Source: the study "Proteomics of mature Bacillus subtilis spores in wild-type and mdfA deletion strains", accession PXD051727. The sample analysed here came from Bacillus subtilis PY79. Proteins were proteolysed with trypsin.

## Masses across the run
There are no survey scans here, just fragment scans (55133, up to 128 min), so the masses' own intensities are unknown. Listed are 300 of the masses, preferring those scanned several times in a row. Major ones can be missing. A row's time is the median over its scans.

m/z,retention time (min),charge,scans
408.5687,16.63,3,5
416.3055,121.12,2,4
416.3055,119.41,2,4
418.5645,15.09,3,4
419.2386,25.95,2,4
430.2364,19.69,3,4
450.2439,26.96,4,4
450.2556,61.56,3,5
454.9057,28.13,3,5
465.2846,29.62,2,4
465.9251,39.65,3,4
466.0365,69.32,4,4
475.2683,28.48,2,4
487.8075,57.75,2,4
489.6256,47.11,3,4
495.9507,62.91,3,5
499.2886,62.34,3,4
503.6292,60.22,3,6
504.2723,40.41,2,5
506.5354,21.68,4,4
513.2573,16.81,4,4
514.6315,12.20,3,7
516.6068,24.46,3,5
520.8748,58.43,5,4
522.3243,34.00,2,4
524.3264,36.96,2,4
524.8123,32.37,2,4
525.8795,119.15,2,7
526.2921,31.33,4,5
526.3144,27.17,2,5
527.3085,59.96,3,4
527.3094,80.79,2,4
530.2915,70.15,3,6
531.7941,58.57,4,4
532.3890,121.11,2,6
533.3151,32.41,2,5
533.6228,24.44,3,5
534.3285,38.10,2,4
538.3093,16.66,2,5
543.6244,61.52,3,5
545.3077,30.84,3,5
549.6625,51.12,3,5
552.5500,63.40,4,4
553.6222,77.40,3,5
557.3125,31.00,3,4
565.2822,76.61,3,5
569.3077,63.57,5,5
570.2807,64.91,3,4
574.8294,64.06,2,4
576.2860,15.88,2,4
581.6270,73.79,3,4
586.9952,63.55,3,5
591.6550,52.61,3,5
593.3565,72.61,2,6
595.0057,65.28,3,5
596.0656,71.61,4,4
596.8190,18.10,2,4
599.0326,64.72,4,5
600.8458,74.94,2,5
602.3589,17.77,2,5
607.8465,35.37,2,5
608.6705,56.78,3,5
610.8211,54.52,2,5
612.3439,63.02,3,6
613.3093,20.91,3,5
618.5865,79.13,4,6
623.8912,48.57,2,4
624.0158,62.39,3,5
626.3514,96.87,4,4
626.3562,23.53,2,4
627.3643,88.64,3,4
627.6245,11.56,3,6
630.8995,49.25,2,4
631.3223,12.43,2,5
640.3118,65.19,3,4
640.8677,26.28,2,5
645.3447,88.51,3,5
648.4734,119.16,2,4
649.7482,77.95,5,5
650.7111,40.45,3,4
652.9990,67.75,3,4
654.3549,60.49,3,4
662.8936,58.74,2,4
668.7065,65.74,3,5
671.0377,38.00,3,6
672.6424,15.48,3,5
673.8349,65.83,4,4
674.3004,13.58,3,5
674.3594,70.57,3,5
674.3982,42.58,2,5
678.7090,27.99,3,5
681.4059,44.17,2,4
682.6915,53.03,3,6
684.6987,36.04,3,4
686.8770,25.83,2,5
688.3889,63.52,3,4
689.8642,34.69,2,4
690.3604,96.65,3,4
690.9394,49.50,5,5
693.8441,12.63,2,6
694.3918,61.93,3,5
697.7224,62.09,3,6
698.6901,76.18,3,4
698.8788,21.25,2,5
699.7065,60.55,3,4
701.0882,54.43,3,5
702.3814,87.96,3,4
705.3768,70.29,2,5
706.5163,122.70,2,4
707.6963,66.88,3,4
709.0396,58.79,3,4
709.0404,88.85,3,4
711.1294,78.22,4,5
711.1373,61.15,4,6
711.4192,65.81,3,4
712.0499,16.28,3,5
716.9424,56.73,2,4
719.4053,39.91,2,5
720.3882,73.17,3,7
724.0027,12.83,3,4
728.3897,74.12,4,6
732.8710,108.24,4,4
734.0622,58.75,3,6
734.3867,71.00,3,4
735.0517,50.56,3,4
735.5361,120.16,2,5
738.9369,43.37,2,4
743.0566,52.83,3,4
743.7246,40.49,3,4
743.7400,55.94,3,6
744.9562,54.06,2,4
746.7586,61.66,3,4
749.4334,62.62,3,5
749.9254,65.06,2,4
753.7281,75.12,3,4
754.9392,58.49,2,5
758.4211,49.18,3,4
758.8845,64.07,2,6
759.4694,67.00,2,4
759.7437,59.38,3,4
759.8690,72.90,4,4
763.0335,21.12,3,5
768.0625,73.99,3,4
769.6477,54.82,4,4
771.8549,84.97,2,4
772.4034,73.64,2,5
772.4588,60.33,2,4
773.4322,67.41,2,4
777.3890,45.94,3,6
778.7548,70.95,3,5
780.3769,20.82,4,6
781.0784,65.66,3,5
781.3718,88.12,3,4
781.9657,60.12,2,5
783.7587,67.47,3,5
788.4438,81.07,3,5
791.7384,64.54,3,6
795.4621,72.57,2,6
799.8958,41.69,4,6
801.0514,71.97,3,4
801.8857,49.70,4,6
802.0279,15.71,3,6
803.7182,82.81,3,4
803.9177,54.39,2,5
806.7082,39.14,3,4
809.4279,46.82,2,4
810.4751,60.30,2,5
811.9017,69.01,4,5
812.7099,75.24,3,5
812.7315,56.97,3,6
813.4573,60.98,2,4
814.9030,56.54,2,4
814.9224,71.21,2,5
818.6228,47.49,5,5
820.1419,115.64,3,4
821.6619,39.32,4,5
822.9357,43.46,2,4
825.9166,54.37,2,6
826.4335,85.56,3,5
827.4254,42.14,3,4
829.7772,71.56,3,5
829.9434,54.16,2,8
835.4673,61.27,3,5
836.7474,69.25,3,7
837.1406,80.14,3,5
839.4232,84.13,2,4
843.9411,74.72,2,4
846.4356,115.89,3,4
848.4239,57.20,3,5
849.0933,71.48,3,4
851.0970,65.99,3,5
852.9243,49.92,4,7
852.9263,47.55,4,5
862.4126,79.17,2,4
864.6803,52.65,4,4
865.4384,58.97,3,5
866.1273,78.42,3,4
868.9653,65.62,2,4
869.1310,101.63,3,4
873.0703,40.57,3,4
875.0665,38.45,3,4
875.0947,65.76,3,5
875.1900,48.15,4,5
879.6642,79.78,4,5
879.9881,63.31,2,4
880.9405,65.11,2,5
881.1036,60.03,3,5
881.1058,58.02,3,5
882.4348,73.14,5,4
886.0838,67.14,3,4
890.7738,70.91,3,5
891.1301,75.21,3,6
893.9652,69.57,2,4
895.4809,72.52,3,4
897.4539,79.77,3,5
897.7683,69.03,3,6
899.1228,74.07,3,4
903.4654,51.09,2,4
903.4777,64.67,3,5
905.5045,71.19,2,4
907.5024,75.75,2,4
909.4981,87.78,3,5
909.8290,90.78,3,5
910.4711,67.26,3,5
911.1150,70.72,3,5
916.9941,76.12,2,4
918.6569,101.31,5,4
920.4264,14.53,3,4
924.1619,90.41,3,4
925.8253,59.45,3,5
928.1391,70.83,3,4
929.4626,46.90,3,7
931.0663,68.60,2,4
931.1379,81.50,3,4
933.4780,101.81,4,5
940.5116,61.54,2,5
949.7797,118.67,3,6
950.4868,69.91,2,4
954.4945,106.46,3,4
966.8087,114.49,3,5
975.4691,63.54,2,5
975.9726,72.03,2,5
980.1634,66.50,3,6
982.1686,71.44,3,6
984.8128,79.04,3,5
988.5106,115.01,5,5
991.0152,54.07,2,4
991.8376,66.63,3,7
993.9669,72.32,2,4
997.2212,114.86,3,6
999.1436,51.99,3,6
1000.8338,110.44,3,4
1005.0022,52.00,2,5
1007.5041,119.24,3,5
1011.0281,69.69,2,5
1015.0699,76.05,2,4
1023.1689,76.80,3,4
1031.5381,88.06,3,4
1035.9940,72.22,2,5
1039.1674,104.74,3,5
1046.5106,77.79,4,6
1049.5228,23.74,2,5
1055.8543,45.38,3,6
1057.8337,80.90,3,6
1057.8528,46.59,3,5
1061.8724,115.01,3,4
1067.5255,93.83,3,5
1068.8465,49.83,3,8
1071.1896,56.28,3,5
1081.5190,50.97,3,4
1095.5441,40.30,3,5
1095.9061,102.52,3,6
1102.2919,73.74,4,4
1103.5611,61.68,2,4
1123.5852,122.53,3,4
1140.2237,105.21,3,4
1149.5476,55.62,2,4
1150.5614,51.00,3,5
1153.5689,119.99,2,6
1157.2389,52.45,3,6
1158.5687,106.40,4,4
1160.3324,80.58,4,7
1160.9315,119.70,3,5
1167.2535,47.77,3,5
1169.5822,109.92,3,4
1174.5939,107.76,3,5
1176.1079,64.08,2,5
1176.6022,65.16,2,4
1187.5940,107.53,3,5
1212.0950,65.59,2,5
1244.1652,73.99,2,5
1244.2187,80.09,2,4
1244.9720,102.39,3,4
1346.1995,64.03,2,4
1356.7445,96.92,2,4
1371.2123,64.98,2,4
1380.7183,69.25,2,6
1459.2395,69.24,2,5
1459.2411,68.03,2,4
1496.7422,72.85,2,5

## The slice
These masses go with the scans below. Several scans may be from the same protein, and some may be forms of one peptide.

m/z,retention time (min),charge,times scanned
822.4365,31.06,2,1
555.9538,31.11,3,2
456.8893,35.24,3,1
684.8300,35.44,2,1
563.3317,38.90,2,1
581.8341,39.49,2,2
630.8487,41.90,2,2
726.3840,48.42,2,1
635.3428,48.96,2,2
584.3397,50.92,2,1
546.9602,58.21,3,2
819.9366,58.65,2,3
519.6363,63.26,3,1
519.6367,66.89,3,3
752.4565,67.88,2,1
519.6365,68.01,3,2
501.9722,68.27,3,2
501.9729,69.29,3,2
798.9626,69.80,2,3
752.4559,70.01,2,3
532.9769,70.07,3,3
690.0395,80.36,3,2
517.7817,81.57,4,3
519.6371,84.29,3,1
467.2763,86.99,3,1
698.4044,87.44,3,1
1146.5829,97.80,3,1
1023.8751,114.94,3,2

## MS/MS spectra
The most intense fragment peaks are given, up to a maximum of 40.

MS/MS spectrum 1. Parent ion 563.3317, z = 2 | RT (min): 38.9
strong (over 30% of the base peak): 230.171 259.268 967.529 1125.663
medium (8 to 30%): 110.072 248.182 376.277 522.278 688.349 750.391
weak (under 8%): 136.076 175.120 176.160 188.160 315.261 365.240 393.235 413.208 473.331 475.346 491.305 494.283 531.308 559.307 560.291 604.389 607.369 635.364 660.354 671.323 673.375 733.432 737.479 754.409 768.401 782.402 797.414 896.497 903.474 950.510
Explained peaks:
136.08	imm(Y)
230.17	whole tag
376.28	y1
475.35	y2
737.48	y4
750.39	b6
Possible peptides: {"M(+15.99)QIYVVK(+229.16)": "speculative"}
From: Cortical fragment-lytic enzyme (sleL, P37531), if the peptide is right

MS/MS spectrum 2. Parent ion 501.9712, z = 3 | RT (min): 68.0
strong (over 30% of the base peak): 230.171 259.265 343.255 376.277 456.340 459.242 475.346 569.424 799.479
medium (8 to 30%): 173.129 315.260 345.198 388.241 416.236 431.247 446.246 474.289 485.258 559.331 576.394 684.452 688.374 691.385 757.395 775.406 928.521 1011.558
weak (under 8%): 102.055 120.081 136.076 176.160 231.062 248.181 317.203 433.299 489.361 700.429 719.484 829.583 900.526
Explained peaks:
102.06	imm(E)
230.17	whole tag
231.06	N(+0.98)D internal
315.26	a1
343.26	b1
376.28	y1
456.34	b2
459.24	y6-H2O^2
475.35	y2
569.42	b3
576.39	y3
684.45	b4
799.48	b5
900.53	a6
928.52	b6
1011.56	b7-H2O
Possible peptides: {"(+229.16)-ILLN(+0.98)DETVK(+229.16)": "firm"}
From: Cortical fragment-lytic enzyme (sleL, P37531)

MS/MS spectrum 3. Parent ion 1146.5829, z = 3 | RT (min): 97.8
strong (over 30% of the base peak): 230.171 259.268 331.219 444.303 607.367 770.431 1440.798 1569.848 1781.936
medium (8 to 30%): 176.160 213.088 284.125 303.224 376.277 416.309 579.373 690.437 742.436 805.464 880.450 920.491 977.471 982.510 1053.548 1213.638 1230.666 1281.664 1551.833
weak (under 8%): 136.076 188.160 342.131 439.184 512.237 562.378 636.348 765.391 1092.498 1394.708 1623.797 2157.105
Explained peaks: none
Possible peptides: unknown

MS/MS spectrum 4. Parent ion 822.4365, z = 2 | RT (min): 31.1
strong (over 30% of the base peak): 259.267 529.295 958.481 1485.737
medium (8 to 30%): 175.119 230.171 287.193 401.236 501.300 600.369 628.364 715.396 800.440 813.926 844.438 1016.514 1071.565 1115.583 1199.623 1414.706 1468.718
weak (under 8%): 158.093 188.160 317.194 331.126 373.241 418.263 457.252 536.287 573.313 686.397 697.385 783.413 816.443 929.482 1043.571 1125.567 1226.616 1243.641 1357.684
Explained peaks:
158.09	y1-NH3
175.12	y1
230.17	whole tag
287.19	b1
317.19	y3
331.13	SEN internal
373.24	a2
401.24	b2
501.30	a3
529.30	b3
573.31	y5
600.37	a4
628.36	b4
686.40	y6
697.39	b5-H2O
715.40	b5
783.41	y7-NH3
800.44	y7
813.93	prec-NH3^2
816.44	a6
844.44	b6
929.48	y8
958.48	b7
1016.51	y9
1043.57	a8
1071.57	b8
1115.58	y10
1199.62	b9
1226.62	y11-NH3
1243.64	y11
1357.68	y12
Possible peptides: {"(+229.16)-GNQVSENLQQAAR": "firm"}
From: Cortical fragment-lytic enzyme (sleL, P37531)

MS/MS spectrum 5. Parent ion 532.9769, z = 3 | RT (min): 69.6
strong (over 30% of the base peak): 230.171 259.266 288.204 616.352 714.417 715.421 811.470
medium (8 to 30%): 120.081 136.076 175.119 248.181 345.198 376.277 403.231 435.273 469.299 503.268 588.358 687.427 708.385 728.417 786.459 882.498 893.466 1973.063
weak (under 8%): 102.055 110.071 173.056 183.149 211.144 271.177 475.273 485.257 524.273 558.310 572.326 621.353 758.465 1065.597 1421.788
Explained peaks:
175.12	y1
183.15	PL-CO internal
211.14	PL internal
230.17	whole tag
271.18	y2-NH3
288.20	y2
345.20	b1
403.23	y3
475.27	a3
485.26	b3-H2O
503.27	b3
524.27	PPLTN(+0.98) internal
588.36	a4
616.35	b4
687.43	a5
714.42	y6
715.42	b5
758.47	a6
786.46	b6
811.47	y7
Possible peptides: {"(+229.16)-N(+0.98)GTLVAPPLTN(+0.98)LR": "firm"}
From: Cortical fragment-lytic enzyme (sleL, P37531)

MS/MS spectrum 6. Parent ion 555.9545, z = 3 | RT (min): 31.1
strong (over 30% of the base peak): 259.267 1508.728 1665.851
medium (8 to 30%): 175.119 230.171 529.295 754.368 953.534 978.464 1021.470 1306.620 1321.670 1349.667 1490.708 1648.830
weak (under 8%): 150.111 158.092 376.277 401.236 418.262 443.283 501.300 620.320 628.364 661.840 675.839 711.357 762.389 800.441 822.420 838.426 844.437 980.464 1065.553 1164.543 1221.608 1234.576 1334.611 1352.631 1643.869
Relative to scan 4, this peptide measures about 21.98 Da heavier. Shared peaks include scan 4's b2, b3, b4, y1 and y7. Shifted by that mass: scan 4's b7 to 980.46, b9 to 1221.61.
Explained peaks:
158.09	y1-NH3
175.12	y1
230.17	whole tag
401.24	b2
501.30	a3
529.30	b3
628.36	b4
800.44	y7
980.46	b7
1021.47	y9-NH3
1221.61	b9
1321.67	a10
1349.67	b10
1665.85	prec
Possible peptides: {"(+229.16)-GNQVSENLQQAAR + a sodium ion in place of a proton (+21.982 Da) (site open)": "good"}
From: Cortical fragment-lytic enzyme (sleL, P37531)

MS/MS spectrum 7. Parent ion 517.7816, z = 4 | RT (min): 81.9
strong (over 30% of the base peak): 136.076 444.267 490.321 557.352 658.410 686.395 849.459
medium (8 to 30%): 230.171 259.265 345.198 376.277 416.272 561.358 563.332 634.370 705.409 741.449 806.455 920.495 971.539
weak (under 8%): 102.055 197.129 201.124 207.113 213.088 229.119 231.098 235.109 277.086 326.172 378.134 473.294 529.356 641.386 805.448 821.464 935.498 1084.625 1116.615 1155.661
Explained peaks:
102.06	imm(E)
136.08	imm(Y)
207.11	YA-CO internal
213.09	TE-H2O internal
230.17	whole tag
231.10	TE internal
235.11	YA internal
277.09	EM(+15.99) internal
345.20	b1
376.28	y1
378.13	TEM(+15.99) internal
416.27	a2
444.27	b2
473.29	y2-NH3
490.32	y2
529.36	a3
557.35	b3
561.36	y3
641.39	y4-NH3
658.41	y4
686.40	b4
741.45	y5-CH4SO
805.45	y5
821.46	a5
849.46	b5
920.50	b6
971.54	y7-CH4SO
1084.63	y8-CH4SO
1116.62	b8-H2O
1155.66	y9-CH4SO
Possible peptides: {"(+229.16)-DVIEYALTEM(+15.99)PANK(+229.16)": "firm"}
From: Cortical fragment-lytic enzyme (sleL, P37531)

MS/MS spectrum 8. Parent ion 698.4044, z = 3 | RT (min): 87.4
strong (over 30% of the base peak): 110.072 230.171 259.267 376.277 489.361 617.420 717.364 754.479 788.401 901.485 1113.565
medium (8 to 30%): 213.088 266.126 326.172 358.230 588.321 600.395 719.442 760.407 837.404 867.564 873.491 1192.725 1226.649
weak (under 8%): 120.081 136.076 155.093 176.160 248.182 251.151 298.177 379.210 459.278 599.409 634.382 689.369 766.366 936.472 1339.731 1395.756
Explained peaks:
110.07	imm(H)
213.09	PD internal
230.17	whole tag
251.15	IH internal
266.13	HQ internal
326.17	LPD internal
358.23	b1
376.28	y1
379.21	IHQ internal
459.28	b2
489.36	y2
588.32	b3
599.41	y3-H2O
600.40	y3-NH3
617.42	y3
689.37	a4
717.36	b4
754.48	y4
760.41	a5
788.40	b5
867.56	y5
873.49	a6
901.49	b6
1113.57	b8
1192.73	y8
1226.65	b9
1339.73	b10
Possible peptides: {"(+229.16)-QTEEALPDIIHQLK(+229.16)": "firm"}
From: Probable polysaccharide deacetylase PdaB (pdaB, P50865)

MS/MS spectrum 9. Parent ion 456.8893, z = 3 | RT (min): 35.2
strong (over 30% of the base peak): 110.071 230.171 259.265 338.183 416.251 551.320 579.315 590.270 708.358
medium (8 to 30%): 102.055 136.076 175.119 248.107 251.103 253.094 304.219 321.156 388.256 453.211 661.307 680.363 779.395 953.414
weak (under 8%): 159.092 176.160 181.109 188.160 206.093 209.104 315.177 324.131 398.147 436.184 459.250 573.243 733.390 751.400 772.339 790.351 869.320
Explained peaks:
102.06	imm(E)
110.07	imm(H)
136.08	imm(Y)
159.09	imm(W)
175.12	y1
181.11	AH-CO internal
209.10	AH internal
230.17	whole tag
253.09	HD internal
321.16	y2-NH3
324.13	AHD internal
338.18	y2
388.26	a1
416.25	b1
436.18	y3-NH3
453.21	y3
551.32	a2
573.24	y4-NH3
579.32	b2
590.27	y4
661.31	y5
680.36	a3
708.36	b3
751.40	a4
772.34	y6-H2O
779.40	b4
790.35	y6
953.41	y7
Possible peptides: {"(+229.16)-WYEAHDYR": "firm"}
From: Cortical fragment-lytic enzyme (sleL, P37531)

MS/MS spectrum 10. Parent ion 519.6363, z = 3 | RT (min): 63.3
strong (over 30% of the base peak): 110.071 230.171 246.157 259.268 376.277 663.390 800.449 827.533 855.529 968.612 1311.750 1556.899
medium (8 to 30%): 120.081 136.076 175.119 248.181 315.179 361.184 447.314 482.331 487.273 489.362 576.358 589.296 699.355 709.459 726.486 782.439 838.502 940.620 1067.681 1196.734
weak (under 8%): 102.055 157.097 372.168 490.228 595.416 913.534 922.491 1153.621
Explained peaks:
102.06	imm(E)
175.12	y1
230.17	whole tag
246.16	y2
361.18	y3
482.33	b2-NH3
490.23	y4
589.30	y5
595.42	b3-NH3
709.46	b4-NH3
726.49	b4
827.53	a5
838.50	b5-NH3
855.53	b5
940.62	a6
968.61	b6
1067.68	b7
1153.62	y10-H2O
1196.73	b8
1311.75	b9
1556.90	prec
Possible peptides: {"(+229.16)-RLLNEIVEN(+0.98)AR": "firm"}
From: Cortical fragment-lytic enzyme (sleL, P37531)

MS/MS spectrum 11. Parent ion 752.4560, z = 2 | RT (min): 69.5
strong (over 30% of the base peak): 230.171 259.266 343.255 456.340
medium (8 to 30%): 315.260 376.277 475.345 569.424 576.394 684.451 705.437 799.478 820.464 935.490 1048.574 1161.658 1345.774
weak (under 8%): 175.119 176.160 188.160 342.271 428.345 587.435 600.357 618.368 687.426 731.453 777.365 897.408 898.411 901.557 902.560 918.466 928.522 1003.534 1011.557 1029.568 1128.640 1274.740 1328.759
Same neutral mass as scan 2, in a different charge state. Recurring here: that scan's b2, b3, b4, b5, b6, y1, y2 and y3.
Explained peaks:
230.17	whole tag
315.26	a1
343.26	b1
376.28	y1
428.35	a2
456.34	b2
475.35	y2
569.42	b3
576.39	y3
684.45	b4
687.43	y4-H2O
705.44	y4
799.48	b5
820.46	y5
918.47	y6-NH3
928.52	b6
935.49	y6
1011.56	b7-H2O
1029.57	b7
1048.57	y7
1128.64	b8
1161.66	y8
Possible peptides: {"(+229.16)-ILLN(+0.98)DETVK(+229.16)": "firm"}
From: Cortical fragment-lytic enzyme (sleL, P37531)

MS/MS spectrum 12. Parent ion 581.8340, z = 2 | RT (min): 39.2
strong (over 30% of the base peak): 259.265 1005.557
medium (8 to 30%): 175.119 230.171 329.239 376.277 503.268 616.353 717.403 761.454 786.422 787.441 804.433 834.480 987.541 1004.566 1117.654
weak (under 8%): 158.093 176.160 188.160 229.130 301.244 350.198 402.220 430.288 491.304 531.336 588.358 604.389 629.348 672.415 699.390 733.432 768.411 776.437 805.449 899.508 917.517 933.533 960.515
Explained peaks:
158.09	y1-NH3
175.12	y1
229.13	y2-NH3
230.17	whole tag
402.22	b2
503.27	b3
588.36	a4
616.35	b4
699.39	b5-H2O
717.40	b5
761.45	y7
776.44	a6
786.42	b6-H2O
804.43	b6
899.51	b7-H2O
917.52	b7
Possible peptides: {"(+229.16)-GDTLTSIAR": "firm"}
From: Cortical fragment-lytic enzyme (sleL, P37531) (or a close relative)

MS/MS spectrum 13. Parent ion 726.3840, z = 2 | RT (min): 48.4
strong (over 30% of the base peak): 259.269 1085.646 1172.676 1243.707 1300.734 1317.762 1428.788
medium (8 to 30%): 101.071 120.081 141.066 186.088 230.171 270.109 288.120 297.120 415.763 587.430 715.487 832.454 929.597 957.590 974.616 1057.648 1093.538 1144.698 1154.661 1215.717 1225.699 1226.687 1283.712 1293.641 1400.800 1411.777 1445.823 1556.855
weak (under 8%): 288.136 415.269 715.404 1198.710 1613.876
Explained peaks:
101.07	imm(Q)
120.08	imm(F)
230.17	whole tag
832.45	y8
1093.54	b8
Possible peptides: {"(+229.16)-QFN(+0.98)TTAAELAR": "speculative", "(+229.16)-Q(+0.98)FNTTAAELAR": "speculative"}
The fragments leave the site open.
From: Cortical fragment-lytic enzyme (sleL, P37531), if the peptide is right

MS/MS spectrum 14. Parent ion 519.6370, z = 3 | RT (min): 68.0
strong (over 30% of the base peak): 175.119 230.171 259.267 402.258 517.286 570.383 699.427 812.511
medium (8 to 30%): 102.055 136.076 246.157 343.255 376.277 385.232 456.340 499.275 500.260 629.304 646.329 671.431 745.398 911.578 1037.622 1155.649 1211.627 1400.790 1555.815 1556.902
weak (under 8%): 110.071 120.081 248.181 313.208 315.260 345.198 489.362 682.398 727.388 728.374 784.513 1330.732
Explained peaks:
102.06	imm(E)
175.12	y1
230.17	whole tag
313.21	y2-H2O
315.26	a1
343.26	b1
385.23	y3-NH3
402.26	y3
456.34	b2
499.28	y4-H2O
500.26	y4-NH3
517.29	y4
570.38	b3
629.30	y5-NH3
646.33	y5
671.43	a4
682.40	b4-NH3
699.43	b4
727.39	y6-H2O
728.37	y6-NH3
745.40	y6
784.51	a5
812.51	b5
911.58	b6
1155.65	b8
1556.90	prec
Possible peptides: {"(+229.16)-LLNEIVEN(+0.98)ARR": "firm"}
From: Cortical fragment-lytic enzyme (sleL, P37531)

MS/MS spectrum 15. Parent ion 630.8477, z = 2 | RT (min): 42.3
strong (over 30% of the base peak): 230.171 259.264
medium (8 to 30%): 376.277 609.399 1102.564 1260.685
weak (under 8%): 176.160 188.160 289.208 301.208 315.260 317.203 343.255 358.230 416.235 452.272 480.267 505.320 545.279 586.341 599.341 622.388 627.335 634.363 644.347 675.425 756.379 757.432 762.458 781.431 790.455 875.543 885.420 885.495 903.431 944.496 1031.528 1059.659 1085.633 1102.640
Explained peaks:
230.17	whole tag
289.21	a1
317.20	b1
376.28	y1
452.27	a2
480.27	b2
599.34	a3
627.34	b3
634.36	y4
781.43	y5
885.42	b6
944.50	y6
Possible peptides: {"(+229.16)-SYFSNGK(+229.16)": "tentative"}
From: Uncharacterized protein yxiK (B4122_4357, A0AAP1E376), if the peptide is right

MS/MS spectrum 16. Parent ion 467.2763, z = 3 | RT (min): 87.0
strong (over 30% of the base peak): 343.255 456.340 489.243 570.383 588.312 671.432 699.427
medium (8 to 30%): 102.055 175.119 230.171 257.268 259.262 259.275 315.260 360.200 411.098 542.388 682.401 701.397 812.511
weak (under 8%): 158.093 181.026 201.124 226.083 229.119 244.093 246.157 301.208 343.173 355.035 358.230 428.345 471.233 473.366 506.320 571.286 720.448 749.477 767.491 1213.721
Against scan 14, the neutral mass is about 157.08 Da lighter. Shared peaks include scan 14's b1, b2, b3, b4, b5 and y1. Moved by the same mass: scan 14's y4 to 360.20 (y3 here), y5 to 489.24 (y4 here), y6 to 588.31 (y5 here).
Explained peaks:
102.06	imm(E)
158.09	y1-NH3
175.12	y1
201.12	VE-CO internal
226.08	NE-H2O internal
229.12	VE internal
230.17	whole tag
244.09	NE internal
246.16	y2
315.26	a1
343.17	y3-NH3
343.26	b1
360.20	y3
428.35	a2
456.34	b2
471.23	y4-H2O
489.24	y4
542.39	a3
570.38	b3
571.29	y5-NH3
588.31	y5
671.43	a4
682.40	b4-NH3
699.43	b4
701.40	y6
812.51	b5
Possible peptides: {"(+229.16)-LLNEIVENAR": "firm"}
From: Cortical fragment-lytic enzyme (sleL, P37531)

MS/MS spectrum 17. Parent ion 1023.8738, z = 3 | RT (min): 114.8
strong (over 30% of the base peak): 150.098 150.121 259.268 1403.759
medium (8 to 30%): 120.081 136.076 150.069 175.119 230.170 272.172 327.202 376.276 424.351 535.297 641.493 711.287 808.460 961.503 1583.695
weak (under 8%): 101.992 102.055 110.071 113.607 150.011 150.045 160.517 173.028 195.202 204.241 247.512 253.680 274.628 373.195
Explained peaks: none
Possible peptides: no reliable match

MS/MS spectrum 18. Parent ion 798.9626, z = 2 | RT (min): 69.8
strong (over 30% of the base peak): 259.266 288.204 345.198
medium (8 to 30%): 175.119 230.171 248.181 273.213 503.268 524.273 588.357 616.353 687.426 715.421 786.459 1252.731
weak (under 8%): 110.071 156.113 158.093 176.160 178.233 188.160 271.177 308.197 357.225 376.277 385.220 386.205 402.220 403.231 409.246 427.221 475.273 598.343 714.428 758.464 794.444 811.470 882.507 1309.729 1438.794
Same neutral mass as scan 5, in a different charge state and at about the same time. Shared peaks include that scan's b3, b4, b5, b6, y1, y2, y3 and y7.
Explained peaks:
158.09	y1-NH3
175.12	y1
230.17	whole tag
271.18	y2-NH3
288.20	y2
308.20	PPL internal
345.20	b1
385.22	y3-H2O
386.21	y3-NH3
402.22	b2
403.23	y3
409.25	PPLT internal
427.22	PLTN(+0.98) internal
475.27	a3
503.27	b3
524.27	PPLTN(+0.98) internal
588.36	a4
598.34	b4-H2O
616.35	b4
687.43	a5
715.42	b5
758.46	a6
786.46	b6
794.44	y7-NH3
811.47	y7
882.51	y8
1252.73	y12
1309.73	b11
Possible peptides: {"(+229.16)-N(+0.98)GTLVAPPLTN(+0.98)LR": "firm"}
From: Cortical fragment-lytic enzyme (sleL, P37531)

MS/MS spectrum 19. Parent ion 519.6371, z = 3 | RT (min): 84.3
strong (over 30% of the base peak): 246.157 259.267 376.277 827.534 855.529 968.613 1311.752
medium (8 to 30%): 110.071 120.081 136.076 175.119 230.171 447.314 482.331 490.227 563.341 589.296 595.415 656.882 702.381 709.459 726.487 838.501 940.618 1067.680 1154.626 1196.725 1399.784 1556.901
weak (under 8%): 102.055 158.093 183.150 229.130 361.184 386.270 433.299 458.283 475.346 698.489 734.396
Same precursor as scan 10, but 21 min later. The peaks in common include that scan's b7, b8, b9, y1, y2, y3, y4 and y5.
Explained peaks:
102.06	imm(E)
158.09	y1-NH3
175.12	y1
229.13	y2-NH3
230.17	whole tag
246.16	y2
361.18	y3
386.27	b1
482.33	b2-NH3
490.23	y4
589.30	y5
595.42	b3-NH3
698.49	a4
702.38	y6
709.46	b4-NH3
726.49	b4
827.53	a5
838.50	b5-NH3
855.53	b5
940.62	a6
968.61	b6
1067.68	b7
1196.73	b8
1311.75	b9
1556.90	prec
Possible peptides: {"(+229.16)-RLLNEIVEN(+0.98)AR": "firm"}
From: Cortical fragment-lytic enzyme (sleL, P37531)

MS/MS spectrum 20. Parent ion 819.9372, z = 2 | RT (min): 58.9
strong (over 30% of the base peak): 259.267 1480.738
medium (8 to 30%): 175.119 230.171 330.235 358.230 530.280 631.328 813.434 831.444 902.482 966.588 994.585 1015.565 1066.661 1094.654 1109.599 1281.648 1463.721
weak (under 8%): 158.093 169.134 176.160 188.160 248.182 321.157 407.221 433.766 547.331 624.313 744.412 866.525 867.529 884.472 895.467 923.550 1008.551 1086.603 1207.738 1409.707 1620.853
Explained peaks:
158.09	y1-NH3
175.12	y1
230.17	whole tag
321.16	y2-NH3
330.24	a1
358.23	b1
530.28	b3
624.31	y5
631.33	b4
744.41	b5
813.43	b6-H2O
831.44	b6
884.47	b7-H2O
895.47	y8
902.48	b7
1008.55	y9
1015.57	b8
1086.60	b9
1109.60	y10
1281.65	y12
Possible peptides: {"(+229.16)-QGDTLSAIASQYR": "firm"}
From: Cortical fragment-lytic enzyme (sleL, P37531)

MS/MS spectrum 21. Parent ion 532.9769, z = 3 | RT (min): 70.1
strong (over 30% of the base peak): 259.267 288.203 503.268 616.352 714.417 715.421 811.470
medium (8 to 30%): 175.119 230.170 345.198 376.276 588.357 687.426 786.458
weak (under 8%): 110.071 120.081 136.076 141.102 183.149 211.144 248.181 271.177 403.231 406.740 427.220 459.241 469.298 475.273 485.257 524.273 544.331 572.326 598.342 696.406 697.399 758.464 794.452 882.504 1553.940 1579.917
Same precursor as scan 5. Shared peaks include scan 5's b4, b5, b6, y1, y2, y3, y6 and y7.
Explained peaks:
175.12	y1
183.15	PL-CO internal
211.14	PL internal
230.17	whole tag
271.18	y2-NH3
288.20	y2
345.20	b1
403.23	y3
427.22	PLTN(+0.98) internal
475.27	a3
485.26	b3-H2O
503.27	b3
524.27	PPLTN(+0.98) internal
588.36	a4
598.34	b4-H2O
616.35	b4
687.43	a5
696.41	y6-H2O
714.42	y6
715.42	b5
758.46	a6
786.46	b6
811.47	y7
882.50	y8
Possible peptides: {"(+229.16)-N(+0.98)GTLVAPPLTN(+0.98)LR": "firm"}
From: Cortical fragment-lytic enzyme (sleL, P37531)

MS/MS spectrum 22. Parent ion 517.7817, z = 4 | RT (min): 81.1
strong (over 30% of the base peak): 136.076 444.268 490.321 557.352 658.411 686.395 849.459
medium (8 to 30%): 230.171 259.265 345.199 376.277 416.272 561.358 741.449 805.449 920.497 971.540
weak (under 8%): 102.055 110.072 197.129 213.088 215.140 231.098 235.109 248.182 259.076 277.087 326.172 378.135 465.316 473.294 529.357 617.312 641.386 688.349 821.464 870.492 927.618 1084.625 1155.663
Same precursor as scan 7. The peaks in common include that scan's b4, b5, b6, y1, y2, y3, y4 and y5.
Explained peaks:
102.06	imm(E)
136.08	imm(Y)
197.13	LT-H2O internal
213.09	TE-H2O internal
215.14	LT internal
230.17	whole tag
231.10	TE internal
235.11	YA internal
259.08	EM(+15.99)-H2O internal
277.09	EM(+15.99) internal
345.20	b1
376.28	y1
378.14	TEM(+15.99) internal
416.27	a2
444.27	b2
473.29	y2-NH3
490.32	y2
529.36	a3
557.35	b3
561.36	y3
641.39	y4-NH3
658.41	y4
686.40	b4
741.45	y5-CH4SO
805.45	y5
821.46	a5
849.46	b5
870.49	y6-CH4SO
920.50	b6
971.54	y7-CH4SO
1084.63	y8-CH4SO
1155.66	y9-CH4SO
Possible peptides: {"(+229.16)-DVIEYALTEM(+15.99)PANK(+229.16)": "firm"}
From: Cortical fragment-lytic enzyme (sleL, P37531)

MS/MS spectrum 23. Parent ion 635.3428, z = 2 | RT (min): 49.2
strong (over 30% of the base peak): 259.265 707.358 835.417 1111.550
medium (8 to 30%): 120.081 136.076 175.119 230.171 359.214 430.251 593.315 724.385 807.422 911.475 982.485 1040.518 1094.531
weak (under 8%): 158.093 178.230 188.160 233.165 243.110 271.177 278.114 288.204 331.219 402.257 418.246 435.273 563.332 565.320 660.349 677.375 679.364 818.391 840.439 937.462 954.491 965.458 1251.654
Explained peaks:
120.08	imm(F)
136.08	imm(Y)
158.09	y1-NH3
175.12	y1
230.17	whole tag
243.11	NQ internal
271.18	y2-NH3
278.11	YN internal
288.20	y2
331.22	a1
359.21	b1
402.26	a2
418.25	y3-NH3
430.25	b2
435.27	y3
563.33	y4
565.32	a3
593.32	b3
660.35	y5-NH3
677.38	y5
679.36	a4
707.36	b4
807.42	a5
818.39	b5-NH3
835.42	b5
840.44	y6
911.48	y7
954.49	a6
965.46	b6-NH3
982.49	b6
Possible peptides: {"(+229.16)-EAYNQFLR": "firm"}
From: Cortical fragment-lytic enzyme (sleL, P37531)

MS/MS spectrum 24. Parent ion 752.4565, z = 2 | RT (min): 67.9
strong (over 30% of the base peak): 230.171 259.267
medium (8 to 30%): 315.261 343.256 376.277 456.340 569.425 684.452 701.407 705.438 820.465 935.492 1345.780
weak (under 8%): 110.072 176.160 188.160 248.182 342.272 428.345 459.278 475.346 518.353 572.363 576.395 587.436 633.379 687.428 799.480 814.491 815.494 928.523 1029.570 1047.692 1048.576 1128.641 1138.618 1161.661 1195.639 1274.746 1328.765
Same precursor as scan 11, but 2 min earlier. Shared peaks include scan 11's y1, y2, y3, y4, y5, y6, y7 and y8.
Explained peaks:
230.17	whole tag
315.26	a1
343.26	b1
376.28	y1
428.35	a2
456.34	b2
475.35	y2
569.43	b3
576.40	y3
684.45	b4
687.43	y4-H2O
705.44	y4
799.48	b5
820.47	y5
928.52	b6
935.49	y6
1029.57	b7
1048.58	y7
1128.64	b8
1161.66	y8
Possible peptides: {"(+229.16)-ILLN(+0.98)DETVK(+229.16)": "firm"}
From: Cortical fragment-lytic enzyme (sleL, P37531)

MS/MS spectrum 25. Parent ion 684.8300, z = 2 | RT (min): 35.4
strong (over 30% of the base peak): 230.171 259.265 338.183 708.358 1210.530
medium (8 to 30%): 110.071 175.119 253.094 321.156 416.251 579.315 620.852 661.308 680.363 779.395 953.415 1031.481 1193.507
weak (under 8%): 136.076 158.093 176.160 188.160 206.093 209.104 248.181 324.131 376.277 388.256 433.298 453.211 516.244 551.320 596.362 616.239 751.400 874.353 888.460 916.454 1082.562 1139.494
Same neutral mass as scan 9, in a different charge state and at about the same time. The peaks in common include scan 9's b2, b3, b4, y1, y2, y3, y5 and y7.
Explained peaks:
110.07	imm(H)
136.08	imm(Y)
158.09	y1-NH3
175.12	y1
209.10	AH internal
230.17	whole tag
253.09	HD internal
321.16	y2-NH3
324.13	AHD internal
338.18	y2
388.26	a1
416.25	b1
453.21	y3
516.24	b6^2
551.32	a2
579.32	b2
661.31	y5
680.36	a3
708.36	b3
751.40	a4
779.40	b4
888.46	a5
916.45	b5
953.42	y7
1031.48	b6
Possible peptides: {"(+229.16)-WYEAHDYR": "firm"}
From: Cortical fragment-lytic enzyme (sleL, P37531)

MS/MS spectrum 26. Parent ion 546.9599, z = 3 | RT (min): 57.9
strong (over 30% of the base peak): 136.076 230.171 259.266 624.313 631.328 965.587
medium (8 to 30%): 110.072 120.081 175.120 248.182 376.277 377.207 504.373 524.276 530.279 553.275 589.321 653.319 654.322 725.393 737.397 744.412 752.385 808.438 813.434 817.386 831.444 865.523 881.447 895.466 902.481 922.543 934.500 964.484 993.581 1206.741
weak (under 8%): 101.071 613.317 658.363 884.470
The same neutral mass as scan 20, in a different charge state. The peaks in common include scan 20's b3, b4, b5, b6, b7, y1, y5 and y8.
Explained peaks:
101.07	imm(Q)
136.08	imm(Y)
175.12	y1
230.17	whole tag
530.28	b3
553.28	y4
613.32	b4-H2O
624.31	y5
631.33	b4
737.40	y6
744.41	b5
808.44	y7
813.43	b6-H2O
831.44	b6
884.47	b7-H2O
895.47	y8
902.48	b7
Possible peptides: {"(+229.16)-QGDTLSAIASQYR": "firm"}
From: Cortical fragment-lytic enzyme (sleL, P37531)

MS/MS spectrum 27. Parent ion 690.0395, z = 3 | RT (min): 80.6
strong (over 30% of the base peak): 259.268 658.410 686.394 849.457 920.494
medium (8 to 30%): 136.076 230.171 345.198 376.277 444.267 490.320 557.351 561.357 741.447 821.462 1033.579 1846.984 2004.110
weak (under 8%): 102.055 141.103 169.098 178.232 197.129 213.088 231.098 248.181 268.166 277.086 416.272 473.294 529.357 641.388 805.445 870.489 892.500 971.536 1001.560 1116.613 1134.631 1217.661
The same neutral mass as scan 7, at another charge. Shared peaks include that scan's b4, b5, b6, y1, y2, y3, y4 and y5.
Explained peaks:
102.06	imm(E)
136.08	imm(Y)
141.10	PA-CO internal
169.10	PA internal
213.09	TE-H2O internal
230.17	whole tag
231.10	TE internal
277.09	EM(+15.99) internal
345.20	b1
376.28	y1
416.27	a2
444.27	b2
473.29	y2-NH3
490.32	y2
529.36	a3
557.35	b3
561.36	y3
641.39	y4-NH3
658.41	y4
686.39	b4
741.45	y5-CH4SO
805.45	y5
821.46	a5
849.46	b5
870.49	y6-CH4SO
892.50	a6
920.49	b6
971.54	y7-CH4SO
1033.58	b7
1116.61	b8-H2O
1134.63	b8
Possible peptides: {"(+229.16)-DVIEYALTEM(+15.99)PANK(+229.16)": "firm"}
From: Cortical fragment-lytic enzyme (sleL, P37531)

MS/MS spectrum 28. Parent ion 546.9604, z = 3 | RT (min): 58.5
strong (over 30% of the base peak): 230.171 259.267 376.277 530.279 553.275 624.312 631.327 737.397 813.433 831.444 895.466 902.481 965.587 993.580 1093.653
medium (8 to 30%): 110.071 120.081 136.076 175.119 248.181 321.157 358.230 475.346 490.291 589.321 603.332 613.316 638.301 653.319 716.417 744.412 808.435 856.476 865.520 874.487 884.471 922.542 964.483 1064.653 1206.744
Same neutral mass as scan 20, at another charge and at about the same time. Shared peaks include scan 20's b3, b4, b5, b6, b7, y1, y5 and y8.
Explained peaks:
136.08	imm(Y)
175.12	y1
230.17	whole tag
321.16	y2-NH3
358.23	b1
530.28	b3
553.28	y4
603.33	a4
613.32	b4-H2O
624.31	y5
631.33	b4
716.42	a5
737.40	y6
744.41	b5
808.44	y7
813.43	b6-H2O
831.44	b6
874.49	a7
884.47	b7-H2O
895.47	y8
902.48	b7
Possible peptides: {"(+229.16)-QGDTLSAIASQYR": "firm"}
From: Cortical fragment-lytic enzyme (sleL, P37531)

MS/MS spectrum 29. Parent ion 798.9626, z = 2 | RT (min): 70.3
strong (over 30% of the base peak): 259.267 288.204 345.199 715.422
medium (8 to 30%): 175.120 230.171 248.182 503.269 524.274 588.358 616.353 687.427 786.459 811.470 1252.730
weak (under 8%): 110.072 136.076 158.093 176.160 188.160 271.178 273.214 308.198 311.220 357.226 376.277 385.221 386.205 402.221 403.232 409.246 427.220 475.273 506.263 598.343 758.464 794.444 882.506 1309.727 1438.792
The same precursor as scan 18. The peaks in common include that scan's b6, b11, y1, y2, y3, y7, y8 and y12.
Explained peaks:
158.09	y1-NH3
175.12	y1
230.17	whole tag
271.18	y2-NH3
288.20	y2
308.20	PPL internal
345.20	b1
385.22	y3-H2O
386.21	y3-NH3
402.22	b2
403.23	y3
409.25	PPLT internal
427.22	PLTN(+0.98) internal
475.27	a3
503.27	b3
524.27	PPLTN(+0.98) internal
588.36	a4
598.34	b4-H2O
616.35	b4
687.43	a5
715.42	b5
758.46	a6
786.46	b6
794.44	y7-NH3
811.47	y7
882.51	y8
1252.73	y12
1309.73	b11
Possible peptides: {"(+229.16)-N(+0.98)GTLVAPPLTN(+0.98)LR": "firm"}
From: Cortical fragment-lytic enzyme (sleL, P37531)

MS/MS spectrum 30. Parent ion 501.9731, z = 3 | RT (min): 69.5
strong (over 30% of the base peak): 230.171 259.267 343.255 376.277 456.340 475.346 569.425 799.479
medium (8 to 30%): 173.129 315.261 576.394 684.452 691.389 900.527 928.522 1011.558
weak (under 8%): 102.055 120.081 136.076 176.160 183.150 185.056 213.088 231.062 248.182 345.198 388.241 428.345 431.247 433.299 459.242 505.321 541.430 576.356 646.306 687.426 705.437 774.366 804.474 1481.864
The same neutral mass as scan 11, at another charge and at about the same time. Shared peaks include scan 11's b3, b4, b5, b6, y1, y2, y3 and y4.
Explained peaks:
102.06	imm(E)
230.17	whole tag
231.06	N(+0.98)D internal
315.26	a1
343.26	b1
376.28	y1
428.35	a2
456.34	b2
459.24	y6-H2O^2
475.35	y2
541.43	a3
569.43	b3
576.39	y3
684.45	b4
687.43	y4-H2O
705.44	y4
799.48	b5
900.53	a6
928.52	b6
1011.56	b7-H2O
Possible peptides: {"(+229.16)-ILLN(+0.98)DETVK(+229.16)": "firm"}
From: Cortical fragment-lytic enzyme (sleL, P37531)

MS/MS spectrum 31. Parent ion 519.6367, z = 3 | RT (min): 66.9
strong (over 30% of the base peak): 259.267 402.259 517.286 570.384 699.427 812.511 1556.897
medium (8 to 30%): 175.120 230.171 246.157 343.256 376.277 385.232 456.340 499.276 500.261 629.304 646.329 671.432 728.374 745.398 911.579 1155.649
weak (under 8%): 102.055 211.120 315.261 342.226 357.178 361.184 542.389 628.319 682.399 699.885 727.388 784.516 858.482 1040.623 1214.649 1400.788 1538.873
The same precursor as scan 14. Recurring here: that scan's b5, b6, b8, y1, y3, y4, y5 and y6.
Explained peaks:
102.06	imm(E)
175.12	y1
230.17	whole tag
315.26	a1
343.26	b1
357.18	LNE internal
385.23	y3-NH3
402.26	y3
456.34	b2
499.28	y4-H2O
500.26	y4-NH3
517.29	y4
542.39	a3
570.38	b3
628.32	y5-H2O
629.30	y5-NH3
646.33	y5
671.43	a4
682.40	b4-NH3
699.43	b4
727.39	y6-H2O
728.37	y6-NH3
745.40	y6
784.52	a5
812.51	b5
858.48	y7
911.58	b6
1040.62	b7
1155.65	b8
1214.65	y10
1556.90	prec
Possible peptides: {"(+229.16)-LLNEIVEN(+0.98)ARR": "firm"}
From: Cortical fragment-lytic enzyme (sleL, P37531)

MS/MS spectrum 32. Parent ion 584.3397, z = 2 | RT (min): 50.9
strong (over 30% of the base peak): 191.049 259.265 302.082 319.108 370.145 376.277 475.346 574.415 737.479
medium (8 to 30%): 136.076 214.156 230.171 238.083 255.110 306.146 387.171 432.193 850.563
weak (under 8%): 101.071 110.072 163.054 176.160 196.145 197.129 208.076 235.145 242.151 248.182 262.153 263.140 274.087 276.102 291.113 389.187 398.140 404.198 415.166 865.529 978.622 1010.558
Explained peaks:
101.07	imm(Q)
136.08	imm(Y)
214.16	QI-CO internal
230.17	whole tag
235.15	YV-CO internal
242.15	QI internal
263.14	YV internal
376.28	y1
475.35	y2
574.42	y3
737.48	y4
850.56	y5
978.62	y6
Possible peptides: {"(+42.01)-M(+15.99)QIYVVK(+229.16)": "good"}
From: Cortical fragment-lytic enzyme (sleL, P37531)

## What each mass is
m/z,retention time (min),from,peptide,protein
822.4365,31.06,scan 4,(+229.16)-GNQVSENLQQAAR,sleL
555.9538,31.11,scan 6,"(+229.16)-GNQVSENLQQAAR, carrying a sodium ion in place of a proton (+21.982 Da) at an undetermined site",sleL
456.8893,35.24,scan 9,(+229.16)-WYEAHDYR,sleL
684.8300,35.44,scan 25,(+229.16)-WYEAHDYR,sleL
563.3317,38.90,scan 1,M(+15.99)QIYVVK(+229.16) (only a guess),"sleL, if the peptide is right"
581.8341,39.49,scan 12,(+229.16)-GDTLTSIAR,sleL (or a close relative)
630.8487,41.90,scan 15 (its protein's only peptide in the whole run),(+229.16)-SYFSNGK(+229.16) (only a guess),"Uncharacterized protein yxiK (A0AAP1E376), if the peptide is right (rests on one peptide)"
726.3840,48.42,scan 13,(+229.16)-QFN(+0.98)TTAAELAR (only a guess),"sleL, if the peptide is right"
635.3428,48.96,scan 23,(+229.16)-EAYNQFLR,sleL
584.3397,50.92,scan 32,(+42.01)-M(+15.99)QIYVVK(+229.16),sleL
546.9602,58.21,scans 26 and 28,(+229.16)-QGDTLSAIASQYR,sleL
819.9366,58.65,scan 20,(+229.16)-QGDTLSAIASQYR,sleL
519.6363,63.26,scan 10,(+229.16)-RLLNEIVEN(+0.98)AR,sleL
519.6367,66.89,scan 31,(+229.16)-LLNEIVEN(+0.98)ARR,sleL
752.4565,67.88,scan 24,(+229.16)-ILLN(+0.98)DETVK(+229.16),sleL
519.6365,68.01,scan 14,(+229.16)-LLNEIVEN(+0.98)ARR,sleL
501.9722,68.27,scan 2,(+229.16)-ILLN(+0.98)DETVK(+229.16),sleL
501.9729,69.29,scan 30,(+229.16)-ILLN(+0.98)DETVK(+229.16),sleL
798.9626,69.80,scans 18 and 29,(+229.16)-N(+0.98)GTLVAPPLTN(+0.98)LR,sleL
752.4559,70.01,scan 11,(+229.16)-ILLN(+0.98)DETVK(+229.16),sleL
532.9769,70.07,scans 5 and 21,(+229.16)-N(+0.98)GTLVAPPLTN(+0.98)LR,sleL
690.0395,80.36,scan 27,(+229.16)-DVIEYALTEM(+15.99)PANK(+229.16),sleL
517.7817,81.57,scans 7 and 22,(+229.16)-DVIEYALTEM(+15.99)PANK(+229.16),sleL
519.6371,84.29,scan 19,(+229.16)-RLLNEIVEN(+0.98)AR,sleL
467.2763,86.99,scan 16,(+229.16)-LLNEIVENAR,sleL
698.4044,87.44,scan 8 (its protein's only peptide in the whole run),(+229.16)-QTEEALPDIIHQLK(+229.16),pdaB (rests on one peptide)
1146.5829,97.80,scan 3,unknown,-
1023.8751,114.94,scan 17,unknown,-

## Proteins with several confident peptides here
- Scans 2, 4, 5, 6, 7, 9, 10, 11, 12, 14, 16, 18, 19, 20, 21, 22, 23, 24, 25, 26, 27, 28, 29, 30, 31 and 32: 12 peptides of Cortical fragment-lytic enzyme (sleL, P37531). These scans cover residues 1-20, 58-66, 113-125, 144-156, 185-193, 195-206, 225-232, 261-268 and 302-315 of its 431 residues. 1 of the peptides could also come from a close relative. Scans 1 and 13 may belong here too.